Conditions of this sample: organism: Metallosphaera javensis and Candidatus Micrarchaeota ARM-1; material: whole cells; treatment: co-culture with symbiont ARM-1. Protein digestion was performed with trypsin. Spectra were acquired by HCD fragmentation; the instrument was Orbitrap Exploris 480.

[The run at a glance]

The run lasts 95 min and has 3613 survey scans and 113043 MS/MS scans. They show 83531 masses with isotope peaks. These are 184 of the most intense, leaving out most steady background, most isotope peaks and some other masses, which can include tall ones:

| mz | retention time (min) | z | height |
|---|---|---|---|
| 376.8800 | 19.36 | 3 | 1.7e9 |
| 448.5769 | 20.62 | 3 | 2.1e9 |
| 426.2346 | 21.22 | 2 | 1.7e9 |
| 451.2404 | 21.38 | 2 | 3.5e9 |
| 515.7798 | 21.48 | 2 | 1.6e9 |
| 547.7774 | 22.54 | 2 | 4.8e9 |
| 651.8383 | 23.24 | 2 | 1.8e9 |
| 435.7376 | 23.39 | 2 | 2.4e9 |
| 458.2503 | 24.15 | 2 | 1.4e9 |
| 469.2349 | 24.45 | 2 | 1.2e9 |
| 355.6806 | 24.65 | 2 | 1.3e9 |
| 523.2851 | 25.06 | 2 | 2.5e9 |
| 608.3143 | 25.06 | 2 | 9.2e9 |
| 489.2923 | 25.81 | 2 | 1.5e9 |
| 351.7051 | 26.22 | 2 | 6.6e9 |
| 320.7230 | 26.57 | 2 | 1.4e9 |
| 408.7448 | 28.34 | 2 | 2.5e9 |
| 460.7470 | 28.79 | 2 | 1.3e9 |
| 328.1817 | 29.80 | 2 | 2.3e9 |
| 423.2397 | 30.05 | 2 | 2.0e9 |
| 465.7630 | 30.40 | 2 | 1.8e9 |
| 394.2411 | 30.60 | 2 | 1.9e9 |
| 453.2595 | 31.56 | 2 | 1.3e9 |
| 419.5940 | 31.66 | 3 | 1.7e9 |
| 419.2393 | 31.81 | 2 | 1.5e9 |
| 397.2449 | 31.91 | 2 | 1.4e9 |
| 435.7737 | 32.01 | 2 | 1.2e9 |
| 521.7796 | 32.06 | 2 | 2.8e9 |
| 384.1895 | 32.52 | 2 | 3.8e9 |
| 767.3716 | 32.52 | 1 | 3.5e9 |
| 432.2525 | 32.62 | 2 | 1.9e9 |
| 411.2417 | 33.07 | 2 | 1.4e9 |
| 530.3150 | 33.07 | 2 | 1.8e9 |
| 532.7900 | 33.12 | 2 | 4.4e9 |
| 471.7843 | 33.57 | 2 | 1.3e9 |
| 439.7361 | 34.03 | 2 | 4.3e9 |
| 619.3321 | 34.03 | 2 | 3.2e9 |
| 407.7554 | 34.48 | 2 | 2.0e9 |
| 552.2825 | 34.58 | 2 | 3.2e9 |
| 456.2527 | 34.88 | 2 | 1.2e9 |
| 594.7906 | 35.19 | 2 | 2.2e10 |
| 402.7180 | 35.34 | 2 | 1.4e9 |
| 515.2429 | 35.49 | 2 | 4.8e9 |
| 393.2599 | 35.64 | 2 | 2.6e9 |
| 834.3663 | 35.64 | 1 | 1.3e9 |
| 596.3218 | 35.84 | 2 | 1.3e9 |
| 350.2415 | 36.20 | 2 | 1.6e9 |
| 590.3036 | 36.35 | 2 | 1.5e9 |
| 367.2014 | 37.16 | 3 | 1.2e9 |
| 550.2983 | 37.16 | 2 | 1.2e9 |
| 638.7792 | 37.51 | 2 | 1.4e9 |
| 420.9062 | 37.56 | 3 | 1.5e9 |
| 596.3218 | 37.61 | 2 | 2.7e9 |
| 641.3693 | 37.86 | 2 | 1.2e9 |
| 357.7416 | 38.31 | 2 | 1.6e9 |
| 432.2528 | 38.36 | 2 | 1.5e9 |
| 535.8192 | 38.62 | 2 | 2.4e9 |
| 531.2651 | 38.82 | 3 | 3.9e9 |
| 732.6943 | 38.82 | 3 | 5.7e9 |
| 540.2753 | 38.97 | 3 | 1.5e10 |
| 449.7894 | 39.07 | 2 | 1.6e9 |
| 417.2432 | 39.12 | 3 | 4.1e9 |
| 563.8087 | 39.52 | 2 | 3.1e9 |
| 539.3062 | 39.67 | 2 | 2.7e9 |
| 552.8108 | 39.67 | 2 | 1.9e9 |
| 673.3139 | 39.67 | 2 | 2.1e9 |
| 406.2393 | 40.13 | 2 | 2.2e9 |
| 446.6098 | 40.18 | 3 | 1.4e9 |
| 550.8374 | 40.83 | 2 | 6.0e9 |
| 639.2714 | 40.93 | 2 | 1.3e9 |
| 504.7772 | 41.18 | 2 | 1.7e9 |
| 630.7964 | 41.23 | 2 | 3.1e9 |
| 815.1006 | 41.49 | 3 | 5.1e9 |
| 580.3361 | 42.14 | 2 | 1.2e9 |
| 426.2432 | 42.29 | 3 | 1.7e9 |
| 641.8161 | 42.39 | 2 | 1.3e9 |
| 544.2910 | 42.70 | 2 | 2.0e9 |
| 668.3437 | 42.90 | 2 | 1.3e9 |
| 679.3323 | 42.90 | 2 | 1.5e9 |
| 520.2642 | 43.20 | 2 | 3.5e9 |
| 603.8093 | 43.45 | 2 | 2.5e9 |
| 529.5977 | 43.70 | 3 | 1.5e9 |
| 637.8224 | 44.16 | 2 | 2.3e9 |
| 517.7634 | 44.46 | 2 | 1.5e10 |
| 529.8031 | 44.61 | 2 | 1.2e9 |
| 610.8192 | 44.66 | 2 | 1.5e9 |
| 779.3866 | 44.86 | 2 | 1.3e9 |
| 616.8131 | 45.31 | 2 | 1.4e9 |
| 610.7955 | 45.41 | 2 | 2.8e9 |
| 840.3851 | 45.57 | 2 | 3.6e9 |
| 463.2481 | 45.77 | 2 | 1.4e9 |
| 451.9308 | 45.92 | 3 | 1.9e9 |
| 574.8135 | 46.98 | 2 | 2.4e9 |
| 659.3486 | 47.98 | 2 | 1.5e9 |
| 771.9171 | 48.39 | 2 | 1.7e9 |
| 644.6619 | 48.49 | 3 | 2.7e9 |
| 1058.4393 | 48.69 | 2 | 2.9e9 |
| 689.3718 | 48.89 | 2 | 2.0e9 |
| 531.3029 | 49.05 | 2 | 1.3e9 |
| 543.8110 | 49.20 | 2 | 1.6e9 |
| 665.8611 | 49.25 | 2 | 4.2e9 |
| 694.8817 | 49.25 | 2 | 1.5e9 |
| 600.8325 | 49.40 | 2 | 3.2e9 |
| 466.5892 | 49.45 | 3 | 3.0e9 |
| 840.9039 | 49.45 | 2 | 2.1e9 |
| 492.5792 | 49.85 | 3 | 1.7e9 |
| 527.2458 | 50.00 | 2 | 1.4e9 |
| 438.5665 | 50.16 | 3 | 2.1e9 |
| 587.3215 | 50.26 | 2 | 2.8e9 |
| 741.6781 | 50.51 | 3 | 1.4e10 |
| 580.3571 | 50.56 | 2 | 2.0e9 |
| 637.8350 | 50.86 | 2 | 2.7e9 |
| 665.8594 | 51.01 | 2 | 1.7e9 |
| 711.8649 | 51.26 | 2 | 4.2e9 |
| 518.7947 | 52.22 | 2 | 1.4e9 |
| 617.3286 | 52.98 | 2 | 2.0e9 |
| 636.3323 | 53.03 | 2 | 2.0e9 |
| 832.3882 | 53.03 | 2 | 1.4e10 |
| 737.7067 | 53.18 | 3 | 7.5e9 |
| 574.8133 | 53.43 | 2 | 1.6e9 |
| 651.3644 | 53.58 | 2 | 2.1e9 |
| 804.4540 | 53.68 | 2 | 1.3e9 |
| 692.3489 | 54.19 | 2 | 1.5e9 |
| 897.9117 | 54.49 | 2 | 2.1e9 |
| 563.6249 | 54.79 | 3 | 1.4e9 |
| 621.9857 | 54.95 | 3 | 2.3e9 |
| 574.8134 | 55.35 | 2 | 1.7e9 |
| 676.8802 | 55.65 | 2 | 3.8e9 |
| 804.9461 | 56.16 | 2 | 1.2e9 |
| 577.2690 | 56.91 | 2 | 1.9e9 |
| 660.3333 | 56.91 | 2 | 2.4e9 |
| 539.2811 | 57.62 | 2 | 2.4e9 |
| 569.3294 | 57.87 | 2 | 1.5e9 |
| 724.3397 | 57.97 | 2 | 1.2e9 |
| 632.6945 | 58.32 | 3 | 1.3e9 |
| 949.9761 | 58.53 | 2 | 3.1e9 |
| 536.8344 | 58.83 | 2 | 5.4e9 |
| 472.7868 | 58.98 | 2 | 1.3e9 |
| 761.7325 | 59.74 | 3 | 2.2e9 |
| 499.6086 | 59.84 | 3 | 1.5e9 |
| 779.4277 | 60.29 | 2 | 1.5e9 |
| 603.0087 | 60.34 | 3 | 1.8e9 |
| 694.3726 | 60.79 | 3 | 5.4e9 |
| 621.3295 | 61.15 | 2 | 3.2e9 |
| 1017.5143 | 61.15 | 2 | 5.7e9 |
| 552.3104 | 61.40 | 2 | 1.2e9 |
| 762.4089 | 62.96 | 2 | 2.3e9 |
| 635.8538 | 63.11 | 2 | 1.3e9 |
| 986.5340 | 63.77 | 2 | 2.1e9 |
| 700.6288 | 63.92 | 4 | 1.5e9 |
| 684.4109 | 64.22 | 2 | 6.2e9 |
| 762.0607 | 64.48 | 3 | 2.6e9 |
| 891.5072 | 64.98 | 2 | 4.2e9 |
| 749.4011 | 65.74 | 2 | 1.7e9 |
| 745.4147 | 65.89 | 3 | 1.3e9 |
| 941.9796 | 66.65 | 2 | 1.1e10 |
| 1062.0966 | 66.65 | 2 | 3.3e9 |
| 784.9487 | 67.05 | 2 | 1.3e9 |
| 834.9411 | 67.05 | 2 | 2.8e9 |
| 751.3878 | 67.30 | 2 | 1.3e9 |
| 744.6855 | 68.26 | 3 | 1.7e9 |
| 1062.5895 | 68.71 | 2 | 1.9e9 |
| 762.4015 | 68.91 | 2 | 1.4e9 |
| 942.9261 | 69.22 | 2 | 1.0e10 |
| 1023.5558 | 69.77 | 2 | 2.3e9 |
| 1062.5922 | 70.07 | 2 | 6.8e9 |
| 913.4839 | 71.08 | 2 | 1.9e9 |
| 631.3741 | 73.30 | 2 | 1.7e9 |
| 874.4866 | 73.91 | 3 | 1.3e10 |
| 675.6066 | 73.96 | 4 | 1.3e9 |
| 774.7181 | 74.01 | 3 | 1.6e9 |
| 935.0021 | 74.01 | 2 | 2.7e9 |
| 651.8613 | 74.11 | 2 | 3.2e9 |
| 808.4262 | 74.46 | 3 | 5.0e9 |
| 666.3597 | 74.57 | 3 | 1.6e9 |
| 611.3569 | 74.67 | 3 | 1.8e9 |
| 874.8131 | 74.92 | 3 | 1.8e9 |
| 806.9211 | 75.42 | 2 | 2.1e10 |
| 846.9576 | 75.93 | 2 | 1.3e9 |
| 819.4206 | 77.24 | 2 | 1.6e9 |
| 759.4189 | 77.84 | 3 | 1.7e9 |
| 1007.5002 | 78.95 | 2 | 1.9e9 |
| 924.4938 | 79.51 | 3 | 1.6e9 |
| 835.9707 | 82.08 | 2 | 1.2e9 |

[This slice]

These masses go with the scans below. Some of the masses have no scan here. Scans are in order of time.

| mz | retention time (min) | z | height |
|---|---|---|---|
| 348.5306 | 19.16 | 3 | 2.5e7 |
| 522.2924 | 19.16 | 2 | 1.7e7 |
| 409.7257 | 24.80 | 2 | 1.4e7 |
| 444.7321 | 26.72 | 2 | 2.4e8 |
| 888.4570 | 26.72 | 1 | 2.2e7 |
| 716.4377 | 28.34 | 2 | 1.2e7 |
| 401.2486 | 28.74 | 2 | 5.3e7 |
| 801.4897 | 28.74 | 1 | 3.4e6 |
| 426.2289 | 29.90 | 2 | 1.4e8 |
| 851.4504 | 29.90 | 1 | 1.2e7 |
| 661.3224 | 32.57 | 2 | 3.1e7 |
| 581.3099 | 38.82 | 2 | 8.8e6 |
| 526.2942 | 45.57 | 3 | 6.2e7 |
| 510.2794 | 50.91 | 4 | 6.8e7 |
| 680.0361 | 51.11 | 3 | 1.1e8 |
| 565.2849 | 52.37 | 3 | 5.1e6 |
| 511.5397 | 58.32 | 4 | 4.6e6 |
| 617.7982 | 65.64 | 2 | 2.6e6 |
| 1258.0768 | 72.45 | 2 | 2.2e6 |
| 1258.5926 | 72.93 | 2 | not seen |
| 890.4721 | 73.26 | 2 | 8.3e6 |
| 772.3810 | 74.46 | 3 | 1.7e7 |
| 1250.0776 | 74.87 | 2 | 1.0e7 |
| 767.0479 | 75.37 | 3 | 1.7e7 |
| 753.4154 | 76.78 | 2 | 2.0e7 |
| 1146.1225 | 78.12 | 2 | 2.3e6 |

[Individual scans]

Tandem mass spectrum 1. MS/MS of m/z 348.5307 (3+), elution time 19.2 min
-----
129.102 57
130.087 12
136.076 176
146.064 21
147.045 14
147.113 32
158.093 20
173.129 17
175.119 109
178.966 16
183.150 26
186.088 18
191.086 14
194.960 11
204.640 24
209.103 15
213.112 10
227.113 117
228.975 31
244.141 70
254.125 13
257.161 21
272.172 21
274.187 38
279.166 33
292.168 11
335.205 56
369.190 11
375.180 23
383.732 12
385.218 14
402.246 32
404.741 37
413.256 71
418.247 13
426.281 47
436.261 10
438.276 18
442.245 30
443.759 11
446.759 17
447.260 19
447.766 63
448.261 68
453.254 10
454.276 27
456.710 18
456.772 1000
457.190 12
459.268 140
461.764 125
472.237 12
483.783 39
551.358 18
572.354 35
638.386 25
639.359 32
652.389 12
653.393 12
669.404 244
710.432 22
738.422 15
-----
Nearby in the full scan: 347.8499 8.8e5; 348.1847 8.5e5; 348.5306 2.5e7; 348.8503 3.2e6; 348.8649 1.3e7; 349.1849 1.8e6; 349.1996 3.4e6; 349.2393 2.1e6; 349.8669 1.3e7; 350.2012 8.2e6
Fragment matches: 175.119: y1+, 274.187: y2+, 402.246: y3+, 459.268: y4+, 572.354: y5+, 669.404: y6+, 335.205: y6++, 413.256: y7++, 456.772: y8++, 375.180: b3+, 472.237: b4+, 158.093: y1-NH3+, 257.161: y2-NH3+, 385.218: y3-NH3+, 442.245: y4-NH3+, 404.741: y7-NH3++, 447.766: y8-H2O++, 448.261: y8-NH3++, 191.086: a2+, 186.088: GQ internal, 244.141: SR internal, 454.276: SRPI internal
Proposed peptide: MSRPIGQVR, 99%

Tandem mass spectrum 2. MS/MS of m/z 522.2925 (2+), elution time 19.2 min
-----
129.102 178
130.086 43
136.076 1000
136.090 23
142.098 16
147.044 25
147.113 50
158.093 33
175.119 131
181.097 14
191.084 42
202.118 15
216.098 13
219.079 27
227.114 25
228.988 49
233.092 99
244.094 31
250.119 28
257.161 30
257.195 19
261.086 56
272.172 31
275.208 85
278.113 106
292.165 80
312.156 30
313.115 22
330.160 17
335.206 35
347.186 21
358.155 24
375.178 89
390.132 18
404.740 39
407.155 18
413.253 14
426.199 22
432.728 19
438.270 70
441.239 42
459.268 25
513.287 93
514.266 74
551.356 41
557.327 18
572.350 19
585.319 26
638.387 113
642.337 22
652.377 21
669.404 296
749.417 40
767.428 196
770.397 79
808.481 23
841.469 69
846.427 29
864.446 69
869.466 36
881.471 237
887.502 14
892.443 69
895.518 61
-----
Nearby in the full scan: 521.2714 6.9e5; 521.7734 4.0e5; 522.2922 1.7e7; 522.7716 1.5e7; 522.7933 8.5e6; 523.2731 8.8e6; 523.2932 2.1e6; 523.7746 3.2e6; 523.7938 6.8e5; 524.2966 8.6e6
Same neutral mass as scan 1, in a different charge state and at about the same time. The peaks in common include scan 1's b3+, y1+, y4+, y5+, y6+, y6++ and y7++.
Fragment matches: 175.119: y1+, 459.268: y4+, 572.350: y5+, 669.404: y6+, 335.206: y6++, 413.253: y7++, 219.079: b2+, 375.178: b3+, 585.319: b5+, 642.337: b6+, 770.397: b7+, 869.466: b8+, 158.093: y1-NH3+, 257.161: y2-NH3+, 652.377: y6-NH3+, 808.481: y7-NH3+, 404.740: y7-NH3++, 895.518: y8-NH3+, 358.155: b3-NH3+, 191.084: a2+, 347.186: a3+, 841.469: a8+, 513.287: prec-H2O++
Proposed peptide: MSRPIGQVR, 99%

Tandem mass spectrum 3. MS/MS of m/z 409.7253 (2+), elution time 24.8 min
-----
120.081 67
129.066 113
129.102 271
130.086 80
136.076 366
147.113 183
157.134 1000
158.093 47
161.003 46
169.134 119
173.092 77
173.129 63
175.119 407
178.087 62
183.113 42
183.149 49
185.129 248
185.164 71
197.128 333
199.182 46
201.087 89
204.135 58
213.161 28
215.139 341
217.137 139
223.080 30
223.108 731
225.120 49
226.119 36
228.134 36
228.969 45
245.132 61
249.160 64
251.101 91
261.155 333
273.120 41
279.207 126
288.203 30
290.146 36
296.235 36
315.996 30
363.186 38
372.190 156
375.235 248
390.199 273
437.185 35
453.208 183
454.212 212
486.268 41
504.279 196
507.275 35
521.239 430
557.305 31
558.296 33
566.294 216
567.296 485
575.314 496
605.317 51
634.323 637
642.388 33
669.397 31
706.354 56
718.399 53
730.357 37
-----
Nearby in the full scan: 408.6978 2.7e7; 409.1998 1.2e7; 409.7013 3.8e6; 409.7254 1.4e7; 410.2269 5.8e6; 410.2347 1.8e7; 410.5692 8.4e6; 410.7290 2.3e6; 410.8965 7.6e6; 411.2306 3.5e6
Fragment matches: 147.113: y1+, 204.135: y2+, 261.155: y3+, 390.199: y4+, 521.239: y5+, 634.323: y6+, 185.129: b2+, 558.296: b5+, 129.102: y1-H2O+, 130.086: y1-NH3+, 372.190: y4-H2O+, 157.134: a2+
Proposed peptide: AIIMEGGK, 95%

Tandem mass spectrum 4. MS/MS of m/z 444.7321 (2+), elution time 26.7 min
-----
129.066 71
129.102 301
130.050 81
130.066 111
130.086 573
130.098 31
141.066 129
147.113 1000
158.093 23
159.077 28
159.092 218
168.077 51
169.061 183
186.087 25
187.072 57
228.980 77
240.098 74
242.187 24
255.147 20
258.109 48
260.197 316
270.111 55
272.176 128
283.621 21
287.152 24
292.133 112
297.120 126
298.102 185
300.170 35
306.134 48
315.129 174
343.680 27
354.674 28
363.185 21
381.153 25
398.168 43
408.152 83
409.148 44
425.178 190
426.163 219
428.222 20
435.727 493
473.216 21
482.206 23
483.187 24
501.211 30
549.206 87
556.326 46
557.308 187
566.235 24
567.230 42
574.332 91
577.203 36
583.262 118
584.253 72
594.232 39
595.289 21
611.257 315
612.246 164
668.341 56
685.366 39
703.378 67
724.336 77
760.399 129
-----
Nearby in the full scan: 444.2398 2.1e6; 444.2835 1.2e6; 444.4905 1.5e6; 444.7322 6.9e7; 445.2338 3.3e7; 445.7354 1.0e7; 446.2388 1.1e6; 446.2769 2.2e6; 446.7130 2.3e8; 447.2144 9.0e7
Fragment matches: 147.113: y1+, 260.197: y2+, 574.332: y4+, 703.378: y5+, 760.399: y6+, 186.087: b2+, 315.129: b3+, 129.102: y1-H2O+, 130.086: y1-NH3+, 242.187: y2-H2O+, 556.326: y4-H2O+, 557.308: y4-NH3+, 685.366: y5-H2O+, 343.680: y5-NH3++, 168.077: b2-H2O+, 169.061: b2-NH3+, 297.120: b3-H2O+, 298.102: b3-NH3+, 425.178: b4-H2O+, 426.163: b4-NH3+, 611.257: b5-H2O+, 612.246: b5-NH3+, 724.336: b6-H2O+, 158.093: a2+, 435.727: prec-H2O++, 159.077: GE-CO internal, 187.072: GE internal, 240.098: EQ-H2O internal, 258.109: EQ internal, 272.176: WI-CO internal, 300.170: WI internal, 501.211: GEQW internal, 159.092: imm(W)
Proposed peptide: QGEQWIK, 99%

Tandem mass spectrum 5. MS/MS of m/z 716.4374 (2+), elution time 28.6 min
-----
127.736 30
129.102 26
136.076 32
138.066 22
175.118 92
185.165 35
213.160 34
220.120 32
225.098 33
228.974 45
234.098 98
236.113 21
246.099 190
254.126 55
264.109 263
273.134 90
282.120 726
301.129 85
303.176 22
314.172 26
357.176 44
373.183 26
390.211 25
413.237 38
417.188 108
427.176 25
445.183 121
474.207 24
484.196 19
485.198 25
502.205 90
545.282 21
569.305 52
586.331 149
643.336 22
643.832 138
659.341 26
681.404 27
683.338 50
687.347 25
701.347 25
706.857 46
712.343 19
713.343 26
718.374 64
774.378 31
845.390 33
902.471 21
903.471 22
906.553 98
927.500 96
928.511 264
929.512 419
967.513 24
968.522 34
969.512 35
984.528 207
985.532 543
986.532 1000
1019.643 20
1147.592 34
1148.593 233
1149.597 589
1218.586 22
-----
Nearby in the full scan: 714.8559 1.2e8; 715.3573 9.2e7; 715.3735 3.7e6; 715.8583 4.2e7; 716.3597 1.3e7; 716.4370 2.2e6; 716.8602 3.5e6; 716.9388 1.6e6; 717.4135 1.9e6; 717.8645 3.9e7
Fragment matches: 175.118: y1+, 681.404: y6+, 906.553: y8+, 1019.643: y9+, 314.172: b3+, 413.237: b4+
Proposed peptide: EAIVLPKPPSKPR, 90%
Apparently also in the isolation window: GSHYGPIMPVSQR (2+), giving 282.120: b3+, 303.176: y2+, 390.211: y3+, 445.183: b4+, 502.205: b5+, 586.331: y5+, 712.343: b7+, 984.528: y9+, 1147.592: y10+

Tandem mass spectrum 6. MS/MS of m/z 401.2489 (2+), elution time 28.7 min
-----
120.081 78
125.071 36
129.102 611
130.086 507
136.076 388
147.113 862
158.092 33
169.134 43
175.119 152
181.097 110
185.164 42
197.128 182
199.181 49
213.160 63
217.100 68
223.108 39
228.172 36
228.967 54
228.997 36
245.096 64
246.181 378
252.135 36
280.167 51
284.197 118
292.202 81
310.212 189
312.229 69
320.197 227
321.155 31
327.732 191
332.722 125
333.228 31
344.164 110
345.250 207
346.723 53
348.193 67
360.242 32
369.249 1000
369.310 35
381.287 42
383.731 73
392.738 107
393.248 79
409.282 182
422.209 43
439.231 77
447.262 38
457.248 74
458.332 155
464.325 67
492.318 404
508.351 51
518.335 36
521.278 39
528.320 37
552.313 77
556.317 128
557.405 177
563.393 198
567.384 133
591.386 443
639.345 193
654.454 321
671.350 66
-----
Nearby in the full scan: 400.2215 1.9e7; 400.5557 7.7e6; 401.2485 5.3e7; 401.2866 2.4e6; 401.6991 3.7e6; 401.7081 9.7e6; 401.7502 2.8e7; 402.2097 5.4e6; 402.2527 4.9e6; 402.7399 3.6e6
Fragment matches: 147.113: y1+, 246.181: y2+, 345.250: y3+, 458.332: y4+, 557.405: y5+, 654.454: y6+, 327.732: y6++, 245.096: b2+, 344.164: b3+, 457.248: b4+, 556.317: b5+, 129.102: y1-H2O+, 130.086: y1-NH3+, 228.172: y2-H2O+, 181.097: b2-CH4SO+, 280.167: b3-CH4SO+, 393.248: b4-CH4SO+, 492.318: b5-CH4SO+, 591.386: b6-CH4SO+, 217.100: a2+, 528.320: a5+, 369.249: prec-CH4SO++, 392.738: prec-NH3++, 310.212: PVL internal, 312.229: VLV internal, 409.282: PVLV internal, 508.351: PVLVV internal
Proposed peptide: M(ox)PVLVVK, 99%

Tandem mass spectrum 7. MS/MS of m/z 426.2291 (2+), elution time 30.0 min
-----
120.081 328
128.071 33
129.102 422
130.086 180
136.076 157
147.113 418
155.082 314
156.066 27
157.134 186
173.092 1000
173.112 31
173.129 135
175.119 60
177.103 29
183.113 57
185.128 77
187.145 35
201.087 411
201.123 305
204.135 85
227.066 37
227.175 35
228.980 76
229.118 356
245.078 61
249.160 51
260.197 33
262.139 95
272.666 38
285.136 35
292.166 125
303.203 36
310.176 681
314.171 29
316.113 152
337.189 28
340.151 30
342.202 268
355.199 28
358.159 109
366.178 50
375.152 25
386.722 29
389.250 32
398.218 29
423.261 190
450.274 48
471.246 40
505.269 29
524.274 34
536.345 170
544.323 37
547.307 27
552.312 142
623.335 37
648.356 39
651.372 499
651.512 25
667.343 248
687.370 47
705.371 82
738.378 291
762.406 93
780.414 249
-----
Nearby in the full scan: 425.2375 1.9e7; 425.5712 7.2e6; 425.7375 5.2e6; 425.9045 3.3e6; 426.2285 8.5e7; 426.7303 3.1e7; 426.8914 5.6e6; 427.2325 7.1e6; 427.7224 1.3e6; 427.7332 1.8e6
Fragment matches: 147.113: y1+, 310.176: y2+, 423.261: y3+, 536.345: y4+, 651.372: y5+, 780.414: y6+, 201.087: b2+, 316.113: b3+, 129.102: y1-H2O+, 130.086: y1-NH3+, 292.166: y2-H2O+, 762.406: y6-H2O+, 524.274: b5-H2O+, 173.092: a2+, 201.123: DL-CO internal, 227.066: ED-H2O internal, 227.175: LL internal, 229.118: DL internal, 245.078: ED internal, 340.151: EDL-H2O internal, 342.202: DLL internal, 358.159: EDL internal, 471.246: EDLL internal, 505.269: DLLY internal, 136.076: imm(Y)
Proposed peptide: AEDLLYK, 99%

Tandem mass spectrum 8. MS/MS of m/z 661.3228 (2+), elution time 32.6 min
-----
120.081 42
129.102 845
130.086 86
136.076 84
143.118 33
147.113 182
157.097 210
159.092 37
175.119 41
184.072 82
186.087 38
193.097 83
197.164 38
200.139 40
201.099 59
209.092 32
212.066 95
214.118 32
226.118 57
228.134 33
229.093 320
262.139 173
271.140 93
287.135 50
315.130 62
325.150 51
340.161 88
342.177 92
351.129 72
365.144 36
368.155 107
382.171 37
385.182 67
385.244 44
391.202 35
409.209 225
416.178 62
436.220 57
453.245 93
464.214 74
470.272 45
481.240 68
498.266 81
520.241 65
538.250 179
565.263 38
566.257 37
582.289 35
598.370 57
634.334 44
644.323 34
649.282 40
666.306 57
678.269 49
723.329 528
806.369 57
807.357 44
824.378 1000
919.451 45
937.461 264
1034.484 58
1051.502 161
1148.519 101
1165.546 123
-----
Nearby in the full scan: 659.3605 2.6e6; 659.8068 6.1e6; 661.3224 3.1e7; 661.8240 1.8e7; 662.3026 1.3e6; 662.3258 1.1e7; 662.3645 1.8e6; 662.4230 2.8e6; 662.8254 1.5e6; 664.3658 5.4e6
Fragment matches: 147.113: y1+, 262.139: y2+, 409.209: y3+, 538.250: y4+, 666.306: y5+, 723.329: y6+, 824.378: y7+, 937.461: y8+, 1051.502: y9+, 1165.546: y10+, 157.097: b2+, 271.140: b3+, 385.182: b4+, 498.266: b5+, 130.086: y1-NH3+, 520.241: y4-H2O+, 649.282: y5-NH3+, 806.369: y7-H2O+, 807.357: y7-NH3+, 919.451: y8-H2O+, 1034.484: y9-NH3+, 1148.519: y10-NH3+, 368.155: b4-NH3+, 481.240: b5-NH3+, 582.289: b6-NH3+, 129.102: a2+, 470.272: a5+, 186.087: GQ internal, 200.139: NL-CO internal, 201.099: NN-CO internal, 214.118: VN internal, 228.134: NL internal, 229.093: NN internal, 287.135: TGQ internal, 315.130: GQE internal, 342.177: NNL internal, 416.178: TGQE internal, 120.081: imm(F)
Proposed peptide: GVNNLTGQEFDK, 99%

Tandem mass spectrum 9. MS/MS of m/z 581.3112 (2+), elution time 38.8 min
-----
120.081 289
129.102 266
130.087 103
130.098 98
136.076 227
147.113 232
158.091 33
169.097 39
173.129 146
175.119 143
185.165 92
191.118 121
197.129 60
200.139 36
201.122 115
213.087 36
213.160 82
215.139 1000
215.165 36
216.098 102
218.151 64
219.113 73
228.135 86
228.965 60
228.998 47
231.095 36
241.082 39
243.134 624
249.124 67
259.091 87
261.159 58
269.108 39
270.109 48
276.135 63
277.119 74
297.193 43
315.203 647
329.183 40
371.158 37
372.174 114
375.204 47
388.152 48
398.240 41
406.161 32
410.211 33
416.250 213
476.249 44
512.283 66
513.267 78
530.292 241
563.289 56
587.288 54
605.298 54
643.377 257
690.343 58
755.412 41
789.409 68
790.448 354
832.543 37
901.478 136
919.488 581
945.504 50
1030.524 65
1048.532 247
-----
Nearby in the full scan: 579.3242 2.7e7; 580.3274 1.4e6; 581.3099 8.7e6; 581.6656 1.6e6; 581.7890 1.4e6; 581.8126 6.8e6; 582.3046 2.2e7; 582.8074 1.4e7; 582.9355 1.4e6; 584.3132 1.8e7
Fragment matches: 147.113: y1+, 218.151: y2+, 315.203: y3+, 416.250: y4+, 530.292: y5+, 643.377: y6+, 790.448: y7+, 919.488: y8+, 1048.532: y9+, 243.134: b2+, 372.174: b3+, 129.102: y1-H2O+, 130.087: y1-NH3+, 200.139: y2-H2O+, 201.122: y2-NH3+, 297.193: y3-H2O+, 398.240: y4-H2O+, 512.283: y5-H2O+, 513.267: y5-NH3+, 901.478: y8-H2O+, 1030.524: y9-H2O+, 215.139: a2+, 169.097: PA internal, 216.098: NT internal, 228.135: LN internal, 231.095: EE-CO internal, 241.082: EE-H2O internal, 249.124: EF-CO internal, 259.091: EE internal, 261.159: FL internal, 277.119: EF internal, 329.183: LNT internal, 375.204: FLN internal, 388.152: EEF-H2O internal, 406.161: EEF internal, 476.249: FLNT internal, 120.081: imm(F)
Proposed peptide: LEEFLNTPAK, 99%

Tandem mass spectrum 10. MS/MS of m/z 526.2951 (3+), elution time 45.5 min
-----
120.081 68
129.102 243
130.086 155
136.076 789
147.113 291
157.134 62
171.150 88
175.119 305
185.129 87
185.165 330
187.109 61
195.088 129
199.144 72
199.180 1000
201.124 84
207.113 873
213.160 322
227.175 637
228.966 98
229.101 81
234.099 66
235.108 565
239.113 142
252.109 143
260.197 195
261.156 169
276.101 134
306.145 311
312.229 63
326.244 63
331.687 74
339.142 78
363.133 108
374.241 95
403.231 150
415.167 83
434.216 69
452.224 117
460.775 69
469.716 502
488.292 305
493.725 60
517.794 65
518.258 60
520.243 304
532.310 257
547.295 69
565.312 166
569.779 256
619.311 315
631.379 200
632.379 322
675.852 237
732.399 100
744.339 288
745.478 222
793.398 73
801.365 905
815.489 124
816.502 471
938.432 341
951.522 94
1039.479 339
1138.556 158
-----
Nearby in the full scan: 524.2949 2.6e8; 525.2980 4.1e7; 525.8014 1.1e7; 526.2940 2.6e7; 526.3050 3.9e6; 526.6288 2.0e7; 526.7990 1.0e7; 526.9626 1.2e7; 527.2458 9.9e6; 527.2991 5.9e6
Fragment matches: 175.119: y1+, 403.231: y3+, 518.258: y4+, 801.365: y7+, 938.432: y8+, 469.716: y8++, 1039.479: y9+, 520.243: y9++, 1138.556: y10+, 569.779: y10++, 619.311: y11++, 675.852: y12++, 732.399: y13++, 227.175: b2+, 199.180: a2+, 171.150: VV-CO internal, 185.165: IV-CO internal, 195.088: HG internal, 199.144: VV internal, 201.124: VT internal, 213.160: IV internal, 239.113: TH internal, 312.229: IVV internal, 326.244: LIV internal
Proposed peptide: ILIVVTHGPEDLDR, 99%
Apparently also in the isolation window: AYALVSALGGK (2+), giving 147.113: y1+, 235.108: b2+, 261.156: y3+, 306.145: b3+, 374.241: y4+, 532.310: y6+, 631.379: y7+

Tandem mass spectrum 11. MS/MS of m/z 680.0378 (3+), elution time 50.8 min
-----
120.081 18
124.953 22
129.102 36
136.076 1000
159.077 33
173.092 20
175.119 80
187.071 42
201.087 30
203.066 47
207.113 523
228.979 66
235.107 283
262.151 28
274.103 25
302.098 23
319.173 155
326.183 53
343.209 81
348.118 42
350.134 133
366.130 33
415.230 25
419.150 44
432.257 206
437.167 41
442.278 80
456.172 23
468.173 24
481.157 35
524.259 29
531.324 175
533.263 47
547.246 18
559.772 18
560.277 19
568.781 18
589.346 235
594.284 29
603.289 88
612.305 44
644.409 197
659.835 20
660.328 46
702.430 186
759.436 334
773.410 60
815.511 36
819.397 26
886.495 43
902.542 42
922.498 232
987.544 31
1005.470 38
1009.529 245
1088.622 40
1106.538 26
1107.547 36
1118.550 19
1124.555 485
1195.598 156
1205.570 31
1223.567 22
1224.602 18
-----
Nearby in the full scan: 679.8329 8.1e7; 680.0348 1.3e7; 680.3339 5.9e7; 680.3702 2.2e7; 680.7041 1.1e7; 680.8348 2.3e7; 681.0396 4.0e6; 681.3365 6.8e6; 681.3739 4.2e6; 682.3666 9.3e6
Fragment matches: 175.119: y1+, 343.209: y3+, 442.278: y4+, 589.346: y5+, 702.430: y6+, 815.511: y7+, 902.542: y8+, 1088.622: y10+, 201.087: b2+, 533.263: b9++, 568.781: b10++, 612.305: b11++, 326.183: y3-NH3+, 819.397: b7-H2O+, 524.259: b9-H2O++, 1118.550: b10-H2O+, 559.772: b10-H2O++, 560.277: b10-NH3++, 1205.570: b11-H2O+, 603.289: b11-H2O++, 659.835: b12-H2O++, 660.328: b12-NH3++, 173.092: a2+, 274.103: DAS internal, 120.081: imm(F)
Proposed peptide: EAVK(me)EHEIDASIIFVPAR, 50%; or EAVKE(me)HEIDASIIFVPAR, 15%; or EAVKEHE(me)IDASIIFVPAR, 15%

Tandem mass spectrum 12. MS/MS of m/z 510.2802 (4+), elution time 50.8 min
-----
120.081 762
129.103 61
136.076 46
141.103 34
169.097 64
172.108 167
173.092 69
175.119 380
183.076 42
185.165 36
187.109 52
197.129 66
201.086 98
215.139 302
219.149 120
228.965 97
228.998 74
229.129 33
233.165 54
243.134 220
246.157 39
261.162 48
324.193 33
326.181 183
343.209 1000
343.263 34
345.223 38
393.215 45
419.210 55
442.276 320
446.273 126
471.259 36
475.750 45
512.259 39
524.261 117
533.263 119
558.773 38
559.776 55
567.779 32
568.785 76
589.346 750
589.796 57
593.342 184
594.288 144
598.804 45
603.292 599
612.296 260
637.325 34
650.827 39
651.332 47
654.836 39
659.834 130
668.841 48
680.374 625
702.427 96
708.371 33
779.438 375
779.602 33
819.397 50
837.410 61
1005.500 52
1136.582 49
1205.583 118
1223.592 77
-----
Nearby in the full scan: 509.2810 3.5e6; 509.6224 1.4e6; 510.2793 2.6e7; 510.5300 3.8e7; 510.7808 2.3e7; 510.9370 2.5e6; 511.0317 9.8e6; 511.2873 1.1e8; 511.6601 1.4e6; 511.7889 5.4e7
Fragment matches: 175.119: y1+, 246.157: y2+, 343.209: y3+, 172.108: y3++, 442.276: y4+, 589.346: y5+, 702.427: y6+, 201.086: b2+, 708.371: b6+, 837.410: b7+, 419.210: b7++, 475.750: b8++, 533.263: b9++, 568.785: b10++, 1223.592: b11+, 612.296: b11++, 668.841: b12++, 229.129: y2-NH3+, 326.181: y3-NH3+, 183.076: b2-H2O+, 819.397: b7-H2O+, 524.261: b9-H2O++, 559.776: b10-H2O++, 1205.583: b11-H2O+, 603.292: b11-H2O++, 659.834: b12-H2O++, 173.092: a2+, 680.374: a6+, 141.103: PA-CO internal, 169.097: PA internal, 197.129: VP internal, 215.139: EI-CO internal, 233.165: IF-CO internal, 243.134: EI internal, 261.162: IF internal, 120.081: imm(F)
Proposed peptide: EAVK(me)EHEIDASIIFVPAR, 60%; or EAVKE(me)HEIDASIIFVPAR, 20%

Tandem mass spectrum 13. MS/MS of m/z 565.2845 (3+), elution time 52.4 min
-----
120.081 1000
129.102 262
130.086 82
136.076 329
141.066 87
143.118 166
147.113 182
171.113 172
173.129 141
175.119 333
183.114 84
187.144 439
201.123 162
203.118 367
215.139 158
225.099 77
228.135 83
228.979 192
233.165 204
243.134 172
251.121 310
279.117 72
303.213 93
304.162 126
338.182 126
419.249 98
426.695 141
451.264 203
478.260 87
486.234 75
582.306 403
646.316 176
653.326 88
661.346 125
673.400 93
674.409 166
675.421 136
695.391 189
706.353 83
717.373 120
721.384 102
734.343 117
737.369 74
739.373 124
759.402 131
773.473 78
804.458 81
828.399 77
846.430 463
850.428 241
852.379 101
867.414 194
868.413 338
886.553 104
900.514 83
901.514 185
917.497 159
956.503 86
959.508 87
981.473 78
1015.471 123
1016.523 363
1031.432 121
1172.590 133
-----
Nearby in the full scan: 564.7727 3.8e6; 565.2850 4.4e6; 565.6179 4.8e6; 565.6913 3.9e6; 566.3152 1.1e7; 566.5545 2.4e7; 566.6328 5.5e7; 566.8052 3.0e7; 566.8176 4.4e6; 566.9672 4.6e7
Fragment matches: 175.119: y1+, 419.249: y3+, 582.306: y4+, 695.391: y5+, 956.503: y7+, 1172.590: y9+, 852.379: b8+, 426.695: b8++, 646.316: y10-H2O++, 338.182: LSH internal, 120.081: imm(F), 136.076: imm(Y)
Proposed peptide: PSLSHSENFLYMIR, 99%

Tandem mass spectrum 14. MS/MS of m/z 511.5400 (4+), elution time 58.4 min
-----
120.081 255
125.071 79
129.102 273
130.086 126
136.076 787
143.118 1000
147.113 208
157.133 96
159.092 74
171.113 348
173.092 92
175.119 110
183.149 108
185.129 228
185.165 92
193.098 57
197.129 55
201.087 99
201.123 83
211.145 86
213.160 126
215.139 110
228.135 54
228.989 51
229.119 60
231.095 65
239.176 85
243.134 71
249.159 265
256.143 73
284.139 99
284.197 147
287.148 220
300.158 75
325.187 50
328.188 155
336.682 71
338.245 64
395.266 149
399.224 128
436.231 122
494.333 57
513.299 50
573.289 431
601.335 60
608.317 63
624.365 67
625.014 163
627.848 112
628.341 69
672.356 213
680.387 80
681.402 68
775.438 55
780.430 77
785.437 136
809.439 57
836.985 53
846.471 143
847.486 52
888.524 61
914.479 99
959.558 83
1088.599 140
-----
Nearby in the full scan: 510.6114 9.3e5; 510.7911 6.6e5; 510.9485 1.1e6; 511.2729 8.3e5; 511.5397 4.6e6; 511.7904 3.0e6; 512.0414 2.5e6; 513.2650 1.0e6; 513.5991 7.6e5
Fragment matches: 175.119: y1+, 436.231: y3+, 573.289: y4+, 287.148: y4++, 672.356: y5+, 336.682: y5++, 785.437: y6+, 914.479: y7+, 627.848: y11++, 780.430: y13++, 836.985: y14++, 601.335: y15+++, 625.014: y16+++, 171.113: b2+, 846.471: b8+, 959.558: b9+, 143.118: a2+, 173.092: AE-CO internal, 185.165: LV-CO internal, 201.087: AE internal, 213.160: LV internal, 215.139: EI-CO internal, 228.135: GLG internal, 243.134: EI internal, 284.197: LGI internal, 120.081: imm(F), 136.076: imm(Y)
Proposed peptide: AVAEIYK(me)GLGIELVHNFR, 85%

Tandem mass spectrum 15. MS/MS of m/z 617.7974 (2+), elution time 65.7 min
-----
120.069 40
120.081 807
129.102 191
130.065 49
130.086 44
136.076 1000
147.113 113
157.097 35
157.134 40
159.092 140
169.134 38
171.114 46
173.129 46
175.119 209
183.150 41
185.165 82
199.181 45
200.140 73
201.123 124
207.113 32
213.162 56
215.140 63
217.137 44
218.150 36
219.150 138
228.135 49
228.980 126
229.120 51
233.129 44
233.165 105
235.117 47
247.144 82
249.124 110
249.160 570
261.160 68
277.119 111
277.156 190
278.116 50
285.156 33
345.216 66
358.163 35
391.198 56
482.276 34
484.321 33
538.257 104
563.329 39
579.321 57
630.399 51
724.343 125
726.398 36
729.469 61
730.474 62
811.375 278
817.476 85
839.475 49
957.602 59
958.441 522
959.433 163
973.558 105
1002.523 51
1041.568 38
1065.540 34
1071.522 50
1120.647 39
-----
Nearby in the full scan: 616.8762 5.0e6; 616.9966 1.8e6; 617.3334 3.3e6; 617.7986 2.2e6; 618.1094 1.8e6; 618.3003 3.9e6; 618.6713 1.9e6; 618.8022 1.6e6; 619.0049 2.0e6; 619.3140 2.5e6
Fragment matches: no ion series assigned
Proposed peptide: unassigned

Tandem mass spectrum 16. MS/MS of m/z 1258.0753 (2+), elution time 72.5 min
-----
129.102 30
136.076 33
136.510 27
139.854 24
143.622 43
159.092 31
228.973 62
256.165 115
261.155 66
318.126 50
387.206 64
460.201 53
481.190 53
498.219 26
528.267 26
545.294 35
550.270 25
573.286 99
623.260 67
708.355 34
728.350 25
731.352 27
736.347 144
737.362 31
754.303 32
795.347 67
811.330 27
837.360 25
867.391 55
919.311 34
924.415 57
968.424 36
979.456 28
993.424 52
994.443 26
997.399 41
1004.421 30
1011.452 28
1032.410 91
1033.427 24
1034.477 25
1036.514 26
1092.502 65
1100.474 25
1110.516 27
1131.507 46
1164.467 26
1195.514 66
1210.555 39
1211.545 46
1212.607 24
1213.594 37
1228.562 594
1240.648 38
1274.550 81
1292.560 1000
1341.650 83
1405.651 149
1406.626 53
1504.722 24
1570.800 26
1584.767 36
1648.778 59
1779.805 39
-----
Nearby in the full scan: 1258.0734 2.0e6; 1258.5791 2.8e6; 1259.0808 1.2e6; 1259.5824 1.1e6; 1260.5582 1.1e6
Fragment matches: 261.155: y3+, 795.347: y7+, 997.399: y9+, 1195.514: y11+, 1292.560: y12+, 1405.651: y13+, 1504.722: y14+, 1648.778: y16+, 1779.805: y17+, 256.165: b3+, 387.206: b4+, 573.286: b5+, 736.347: b6+, 867.391: b7+, 924.415: b8+, 1011.452: b9+, 1110.516: b10+, 129.102: y1-H2O+, 731.352: y7-CH4SO+, 1131.507: y11-CH4SO+, 1228.562: y12-CH4SO+, 1274.550: y12-H2O+, 1341.650: y13-CH4SO+, 1584.767: y16-CH4SO+, 993.424: b9-H2O+, 1092.502: b10-H2O+, 545.294: a5+, 708.355: a6+, 318.126: MW internal, 481.190: MWY internal, 498.219: PPTSD internal, 136.076: imm(Y), 159.092: imm(W)
Proposed peptide: AAIMWYMGSVIPPTSDC(cam)M(ox)NIGGK, 99%

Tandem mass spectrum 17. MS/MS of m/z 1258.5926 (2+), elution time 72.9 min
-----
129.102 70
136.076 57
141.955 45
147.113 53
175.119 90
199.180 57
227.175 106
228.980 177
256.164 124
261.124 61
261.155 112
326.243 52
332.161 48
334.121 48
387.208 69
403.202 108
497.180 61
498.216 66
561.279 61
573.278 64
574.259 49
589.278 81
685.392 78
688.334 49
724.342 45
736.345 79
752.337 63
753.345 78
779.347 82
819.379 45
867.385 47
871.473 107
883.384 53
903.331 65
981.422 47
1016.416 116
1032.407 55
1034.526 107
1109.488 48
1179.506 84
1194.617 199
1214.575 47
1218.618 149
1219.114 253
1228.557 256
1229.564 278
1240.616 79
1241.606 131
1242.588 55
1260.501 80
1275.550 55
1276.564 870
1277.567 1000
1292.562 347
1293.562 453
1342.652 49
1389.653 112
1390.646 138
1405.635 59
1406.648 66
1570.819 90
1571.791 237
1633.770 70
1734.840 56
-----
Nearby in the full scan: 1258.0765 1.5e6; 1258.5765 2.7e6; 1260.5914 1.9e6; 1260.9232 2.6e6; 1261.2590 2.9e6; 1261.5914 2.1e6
Fragment matches: 147.113: y1+, 261.155: y3+, 779.347: y7+, 981.422: y9+, 1179.506: y11+, 1276.564: y12+, 1389.653: y13+, 256.164: b3+, 387.208: b4+, 573.278: b5+, 736.345: b6+, 883.384: b7+, 129.102: y1-H2O+, 819.379: b7-CH4SO+, 498.216: PPTSD internal, 136.076: imm(Y), 1277.567: y12+ isotope, 1390.646: y13+ isotope
Proposed peptide: AAIMWYM(ox)GSVIPPTSDC(cam)MNIGGK isolated at M+1, 55%; or AAIM(ox)WYMGSVIPPTSDC(cam)MNIGGK isolated at M+1, 20%; or AAIMW(ox)YMGSVIPPTSDC(cam)MNIGGK isolated at M+1, 10%

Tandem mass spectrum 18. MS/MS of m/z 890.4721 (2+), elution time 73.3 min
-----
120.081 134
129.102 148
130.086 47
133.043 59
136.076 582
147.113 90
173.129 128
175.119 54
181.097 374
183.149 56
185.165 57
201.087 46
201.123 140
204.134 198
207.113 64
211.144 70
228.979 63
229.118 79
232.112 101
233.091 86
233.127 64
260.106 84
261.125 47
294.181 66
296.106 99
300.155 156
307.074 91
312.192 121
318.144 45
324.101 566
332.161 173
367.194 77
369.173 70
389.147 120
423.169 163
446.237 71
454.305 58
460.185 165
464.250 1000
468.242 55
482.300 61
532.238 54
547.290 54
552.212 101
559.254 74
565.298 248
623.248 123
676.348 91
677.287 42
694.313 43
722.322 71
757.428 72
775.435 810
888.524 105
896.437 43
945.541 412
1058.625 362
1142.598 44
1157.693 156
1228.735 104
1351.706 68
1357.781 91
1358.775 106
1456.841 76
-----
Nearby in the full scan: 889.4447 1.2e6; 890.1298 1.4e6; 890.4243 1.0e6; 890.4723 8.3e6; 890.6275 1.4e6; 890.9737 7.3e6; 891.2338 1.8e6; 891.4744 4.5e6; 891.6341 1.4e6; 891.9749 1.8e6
Fragment matches: 147.113: y1+, 204.134: y2+, 367.194: y3+, 464.250: y4+, 565.298: y5+, 775.435: y7+, 888.524: y8+, 945.541: y9+, 1058.625: y10+, 1157.693: y11+, 1228.735: y12+, 1357.781: y13+, 1456.841: y14+, 324.101: b2+, 423.169: b3+, 552.212: b4+, 623.248: b5+, 722.322: b6+, 129.102: y1-H2O+, 130.086: y1-NH3+, 446.237: y4-H2O+, 547.290: y5-H2O+, 757.428: y7-H2O+, 296.106: a2+, 183.149: LP-CO internal, 201.087: EA internal, 201.123: VE-CO internal, 211.144: LP internal, 229.118: VE internal, 232.112: C(cam)V-CO internal, 233.127: PY-CO internal, 260.106: C(cam)V internal, 261.125: PY internal, 294.181: PLT-H2O internal, 300.155: VEA internal, 312.192: PLT internal, 318.144: PYG internal, 389.147: C(cam)VE internal, 460.185: C(cam)VEA internal, 133.043: imm(C(cam)), 136.076: imm(Y), 1358.775: y13+ isotope
Proposed peptide: YC(cam)VEAVLGLPLTPYGK, 99%

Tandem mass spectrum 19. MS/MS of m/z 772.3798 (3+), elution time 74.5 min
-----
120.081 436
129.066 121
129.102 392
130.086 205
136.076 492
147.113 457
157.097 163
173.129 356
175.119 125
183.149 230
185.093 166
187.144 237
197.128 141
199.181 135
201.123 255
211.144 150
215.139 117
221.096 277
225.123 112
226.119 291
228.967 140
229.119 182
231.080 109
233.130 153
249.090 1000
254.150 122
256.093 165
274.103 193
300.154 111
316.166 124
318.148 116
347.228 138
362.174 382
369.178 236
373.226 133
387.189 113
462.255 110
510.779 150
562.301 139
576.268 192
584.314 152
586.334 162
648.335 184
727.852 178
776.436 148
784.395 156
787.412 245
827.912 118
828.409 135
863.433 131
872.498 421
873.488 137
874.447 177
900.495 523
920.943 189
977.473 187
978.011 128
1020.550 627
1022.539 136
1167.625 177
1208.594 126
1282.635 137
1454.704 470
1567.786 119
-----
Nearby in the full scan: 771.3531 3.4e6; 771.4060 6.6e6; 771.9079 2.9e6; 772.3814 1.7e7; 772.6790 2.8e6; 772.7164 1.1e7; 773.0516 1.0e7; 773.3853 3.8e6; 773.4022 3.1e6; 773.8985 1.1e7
Fragment matches: 147.113: y1+, 347.228: y3+, 462.255: y4+, 648.335: y5+, 776.436: y6+, 1020.550: y8+, 510.779: y8++, 1167.625: y9+, 584.314: y9++, 1282.635: y10+, 1454.704: y12+, 727.852: y12++, 1567.786: y13+, 784.395: y13++, 827.912: y14++, 863.433: y15++, 920.943: y16++, 977.473: y17++, 249.090: b2+, 362.174: b3+, 129.102: y1-H2O+, 130.086: y1-NH3+, 185.093: b2-CH4SO+, 231.080: b2-H2O+, 221.096: a2+, 173.129: SI-CO internal, 187.144: TL-CO internal, 197.128: TL-H2O internal, 201.123: SI internal, 215.139: TL internal, 229.119: LD internal, 256.093: DAS-H2O internal, 274.103: DAS internal, 300.154: LDA internal, 373.226: PFK internal, 387.189: LDAS internal, 120.081: imm(F), 828.409: y14++ isotope
Proposed peptide: M(ox)TLLDASIGDDFPFKWDTVK, 99%

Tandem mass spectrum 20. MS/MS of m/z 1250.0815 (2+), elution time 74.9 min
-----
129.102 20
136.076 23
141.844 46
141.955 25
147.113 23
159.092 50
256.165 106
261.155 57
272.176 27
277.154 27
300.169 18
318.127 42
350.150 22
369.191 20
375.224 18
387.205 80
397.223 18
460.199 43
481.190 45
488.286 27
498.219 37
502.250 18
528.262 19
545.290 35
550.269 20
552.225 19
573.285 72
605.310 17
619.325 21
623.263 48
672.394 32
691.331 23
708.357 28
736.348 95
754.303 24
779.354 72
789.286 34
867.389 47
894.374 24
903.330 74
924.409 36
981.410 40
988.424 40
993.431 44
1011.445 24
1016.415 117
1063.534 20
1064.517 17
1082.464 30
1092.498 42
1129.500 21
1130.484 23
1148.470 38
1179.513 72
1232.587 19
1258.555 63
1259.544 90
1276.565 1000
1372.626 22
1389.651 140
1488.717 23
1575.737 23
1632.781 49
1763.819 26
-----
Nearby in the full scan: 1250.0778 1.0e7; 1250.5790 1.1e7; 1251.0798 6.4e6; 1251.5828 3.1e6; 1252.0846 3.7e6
Against scan 16, this peptide measures about 15.99 Da lighter. The peaks in common include that scan's b3+, b4+, b5+, b6+, b7+, b8+, b9+ and y3+. Moved by the same mass: that scan's y7+ to 779.354, y9+ to 981.410, y11+ to 1179.513, y12+ to 1276.565, y13+ to 1389.651.
Fragment matches: 147.113: y1+, 261.155: y3+, 488.286: y5+, 619.325: y6+, 779.354: y7+, 894.374: y8+, 981.410: y9+, 1082.464: y10+, 1179.513: y11+, 1276.565: y12+, 1389.651: y13+, 1488.717: y14+, 1575.737: y15+, 1632.781: y16+, 1763.819: y17+, 256.165: b3+, 387.205: b4+, 573.285: b5+, 736.348: b6+, 867.389: b7+, 924.409: b8+, 1011.445: b9+, 129.102: y1-H2O+, 1258.555: y12-H2O+, 1259.544: y12-NH3+, 1372.626: y13-NH3+, 369.191: b4-H2O+, 993.431: b9-H2O+, 1092.498: b10-H2O+, 545.290: a5+, 708.357: a6+, 318.127: MW internal, 350.150: WY internal, 481.190: MWY internal, 498.219: PPTSD internal, 502.250: AIMW internal, 136.076: imm(Y), 159.092: imm(W)
Proposed peptide: AAIMWYMGSVIPPTSDC(cam)MNIGGK, 99%

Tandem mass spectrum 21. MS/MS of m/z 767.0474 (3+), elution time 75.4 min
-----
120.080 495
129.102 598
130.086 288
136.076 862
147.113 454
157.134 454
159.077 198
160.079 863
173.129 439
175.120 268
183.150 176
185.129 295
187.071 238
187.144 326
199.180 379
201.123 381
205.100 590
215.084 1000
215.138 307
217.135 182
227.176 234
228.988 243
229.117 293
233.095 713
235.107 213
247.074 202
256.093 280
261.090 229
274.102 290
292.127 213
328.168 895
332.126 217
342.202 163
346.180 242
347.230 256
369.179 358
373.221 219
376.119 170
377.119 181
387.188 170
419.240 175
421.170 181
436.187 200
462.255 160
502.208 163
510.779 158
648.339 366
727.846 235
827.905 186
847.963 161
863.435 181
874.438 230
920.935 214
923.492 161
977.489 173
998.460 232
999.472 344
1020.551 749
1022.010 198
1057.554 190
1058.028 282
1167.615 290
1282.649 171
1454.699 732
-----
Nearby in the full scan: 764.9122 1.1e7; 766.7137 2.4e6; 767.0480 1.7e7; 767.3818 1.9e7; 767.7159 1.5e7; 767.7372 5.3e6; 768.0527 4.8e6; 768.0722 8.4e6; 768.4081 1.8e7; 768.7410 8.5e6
Compared with scan 19, the neutral mass is about 16.00 Da lighter. Shared peaks include scan 19's y9+, y10+, y12+, y12++, y14++, y15++, y16++ and y17++. Shifted by that mass: scan 19's b2+ to 233.095, b3+ to 346.180.
Fragment matches: 147.113: y1+, 347.230: y3+, 462.255: y4+, 648.339: y5+, 923.492: y7+, 1020.551: y8+, 510.779: y8++, 1167.615: y9+, 1282.649: y10+, 1454.699: y12+, 727.846: y12++, 827.905: y14++, 863.435: y15++, 920.935: y16++, 977.489: y17++, 233.095: b2+, 346.180: b3+, 129.102: y1-H2O+, 130.086: y1-NH3+, 215.084: b2-H2O+, 328.168: b3-H2O+, 999.472: b10-H2O+, 205.100: a2+, 159.077: AS internal, 173.129: SI-CO internal, 187.071: DA internal, 187.144: TL-CO internal, 199.180: LL-CO internal, 201.123: SI internal, 215.138: TL internal, 227.176: LL internal, 229.117: LD internal, 256.093: DAS-H2O internal, 274.102: DAS internal, 342.202: LLD internal, 373.221: PFK internal, 387.188: LDAS internal, 120.080: imm(F)
Proposed peptide: MTLLDASIGDDFPFKWDTVK, 99%

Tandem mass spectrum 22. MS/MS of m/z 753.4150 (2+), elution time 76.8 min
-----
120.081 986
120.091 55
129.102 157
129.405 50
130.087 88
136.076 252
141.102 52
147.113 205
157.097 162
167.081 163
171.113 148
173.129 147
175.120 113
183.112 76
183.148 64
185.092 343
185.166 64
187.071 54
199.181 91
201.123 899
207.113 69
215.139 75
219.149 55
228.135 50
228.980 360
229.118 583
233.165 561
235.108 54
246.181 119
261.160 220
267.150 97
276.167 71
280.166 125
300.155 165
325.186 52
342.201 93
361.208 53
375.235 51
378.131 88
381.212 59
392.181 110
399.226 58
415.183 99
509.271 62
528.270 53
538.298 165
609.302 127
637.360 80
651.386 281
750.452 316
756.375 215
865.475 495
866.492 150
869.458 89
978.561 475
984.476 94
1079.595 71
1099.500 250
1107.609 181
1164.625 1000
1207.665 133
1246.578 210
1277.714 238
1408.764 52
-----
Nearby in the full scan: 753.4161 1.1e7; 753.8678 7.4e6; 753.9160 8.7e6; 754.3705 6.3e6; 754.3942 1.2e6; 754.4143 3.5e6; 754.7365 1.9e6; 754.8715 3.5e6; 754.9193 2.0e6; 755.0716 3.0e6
Fragment matches: no ion series assigned
Proposed peptide: unknown

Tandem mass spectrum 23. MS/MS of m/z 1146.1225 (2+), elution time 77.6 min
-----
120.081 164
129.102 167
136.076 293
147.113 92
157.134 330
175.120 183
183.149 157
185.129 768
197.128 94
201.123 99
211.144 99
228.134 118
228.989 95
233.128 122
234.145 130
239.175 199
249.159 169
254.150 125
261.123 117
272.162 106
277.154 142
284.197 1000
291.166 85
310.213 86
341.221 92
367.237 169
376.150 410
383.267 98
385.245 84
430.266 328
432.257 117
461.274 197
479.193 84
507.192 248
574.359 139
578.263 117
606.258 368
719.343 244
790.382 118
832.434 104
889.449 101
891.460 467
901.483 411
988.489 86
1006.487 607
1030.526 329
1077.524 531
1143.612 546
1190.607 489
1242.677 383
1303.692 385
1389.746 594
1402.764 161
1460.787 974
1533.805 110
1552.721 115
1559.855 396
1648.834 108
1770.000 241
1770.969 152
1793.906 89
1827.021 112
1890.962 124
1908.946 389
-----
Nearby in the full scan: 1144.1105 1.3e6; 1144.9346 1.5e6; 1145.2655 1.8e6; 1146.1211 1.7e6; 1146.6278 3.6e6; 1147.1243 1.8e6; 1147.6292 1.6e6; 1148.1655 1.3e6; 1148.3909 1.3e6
Fragment matches: 147.113: y1+, 234.145: y2+, 291.166: y3+, 461.274: y5+, 574.359: y6+, 891.460: y9+, 1006.487: y10+, 1077.524: y11+, 1190.607: y12+, 1303.692: y13+, 1402.764: y14+, 1533.805: y15+, 1648.834: y16+, 1908.946: y18+, 185.129: b2+, 284.197: b3+, 383.267: b4+, 889.449: b8+, 129.102: y1-H2O+, 988.489: y10-H2O+, 157.134: a2+, 197.128: VP internal, 228.134: GLG internal, 233.128: PY-CO internal, 261.123: PY internal, 341.221: LGLG internal, 376.150: PYD internal, 507.192: PYDM internal, 606.258: PYDMV internal, 719.343: PYDMVI internal, 136.076: imm(Y)
Proposed peptide: ALVVPYDMVILAN(deam)GMELGLGSK, 90%

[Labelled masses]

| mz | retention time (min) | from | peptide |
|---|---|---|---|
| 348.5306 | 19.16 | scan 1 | MSRPIGQVR |
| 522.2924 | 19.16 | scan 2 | MSRPIGQVR |
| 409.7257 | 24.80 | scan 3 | AIIMEGGK |
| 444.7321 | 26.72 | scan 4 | QGEQWIK |
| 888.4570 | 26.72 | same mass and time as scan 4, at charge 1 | QGEQWIK |
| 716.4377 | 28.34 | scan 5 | EAIVLPKPPSKPR |
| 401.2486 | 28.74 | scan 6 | M(ox)PVLVVK |
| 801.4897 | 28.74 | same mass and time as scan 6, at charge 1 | M(ox)PVLVVK |
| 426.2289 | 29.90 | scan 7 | AEDLLYK |
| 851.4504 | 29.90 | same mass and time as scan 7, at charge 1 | AEDLLYK |
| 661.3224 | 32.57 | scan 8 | GVNNLTGQEFDK |
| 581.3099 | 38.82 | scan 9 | LEEFLNTPAK |
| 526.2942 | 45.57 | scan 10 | ILIVVTHGPEDLDR |
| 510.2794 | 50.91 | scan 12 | EAVK(me)EHEIDASIIFVPAR (site uncertain) |
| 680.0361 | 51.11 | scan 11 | EAVK(me)EHEIDASIIFVPAR (site uncertain) |
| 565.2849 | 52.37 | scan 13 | PSLSHSENFLYMIR |
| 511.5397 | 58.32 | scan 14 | AVAEIYK(me)GLGIELVHNFR |
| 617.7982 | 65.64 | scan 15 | not assigned |
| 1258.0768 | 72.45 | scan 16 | AAIMWYMGSVIPPTSDC(cam)M(ox)NIGGK |
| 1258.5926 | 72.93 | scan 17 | AAIMWYM(ox)GSVIPPTSDC(cam)MNIGGK isolated at M+1 (site uncertain) |
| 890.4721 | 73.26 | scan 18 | YC(cam)VEAVLGLPLTPYGK |
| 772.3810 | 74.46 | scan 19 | M(ox)TLLDASIGDDFPFKWDTVK |
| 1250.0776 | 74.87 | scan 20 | AAIMWYMGSVIPPTSDC(cam)MNIGGK |
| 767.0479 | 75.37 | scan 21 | MTLLDASIGDDFPFKWDTVK |
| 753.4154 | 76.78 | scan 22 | not assigned |
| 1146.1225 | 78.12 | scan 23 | ALVVPYDMVILAN(deam)GMELGLGSK |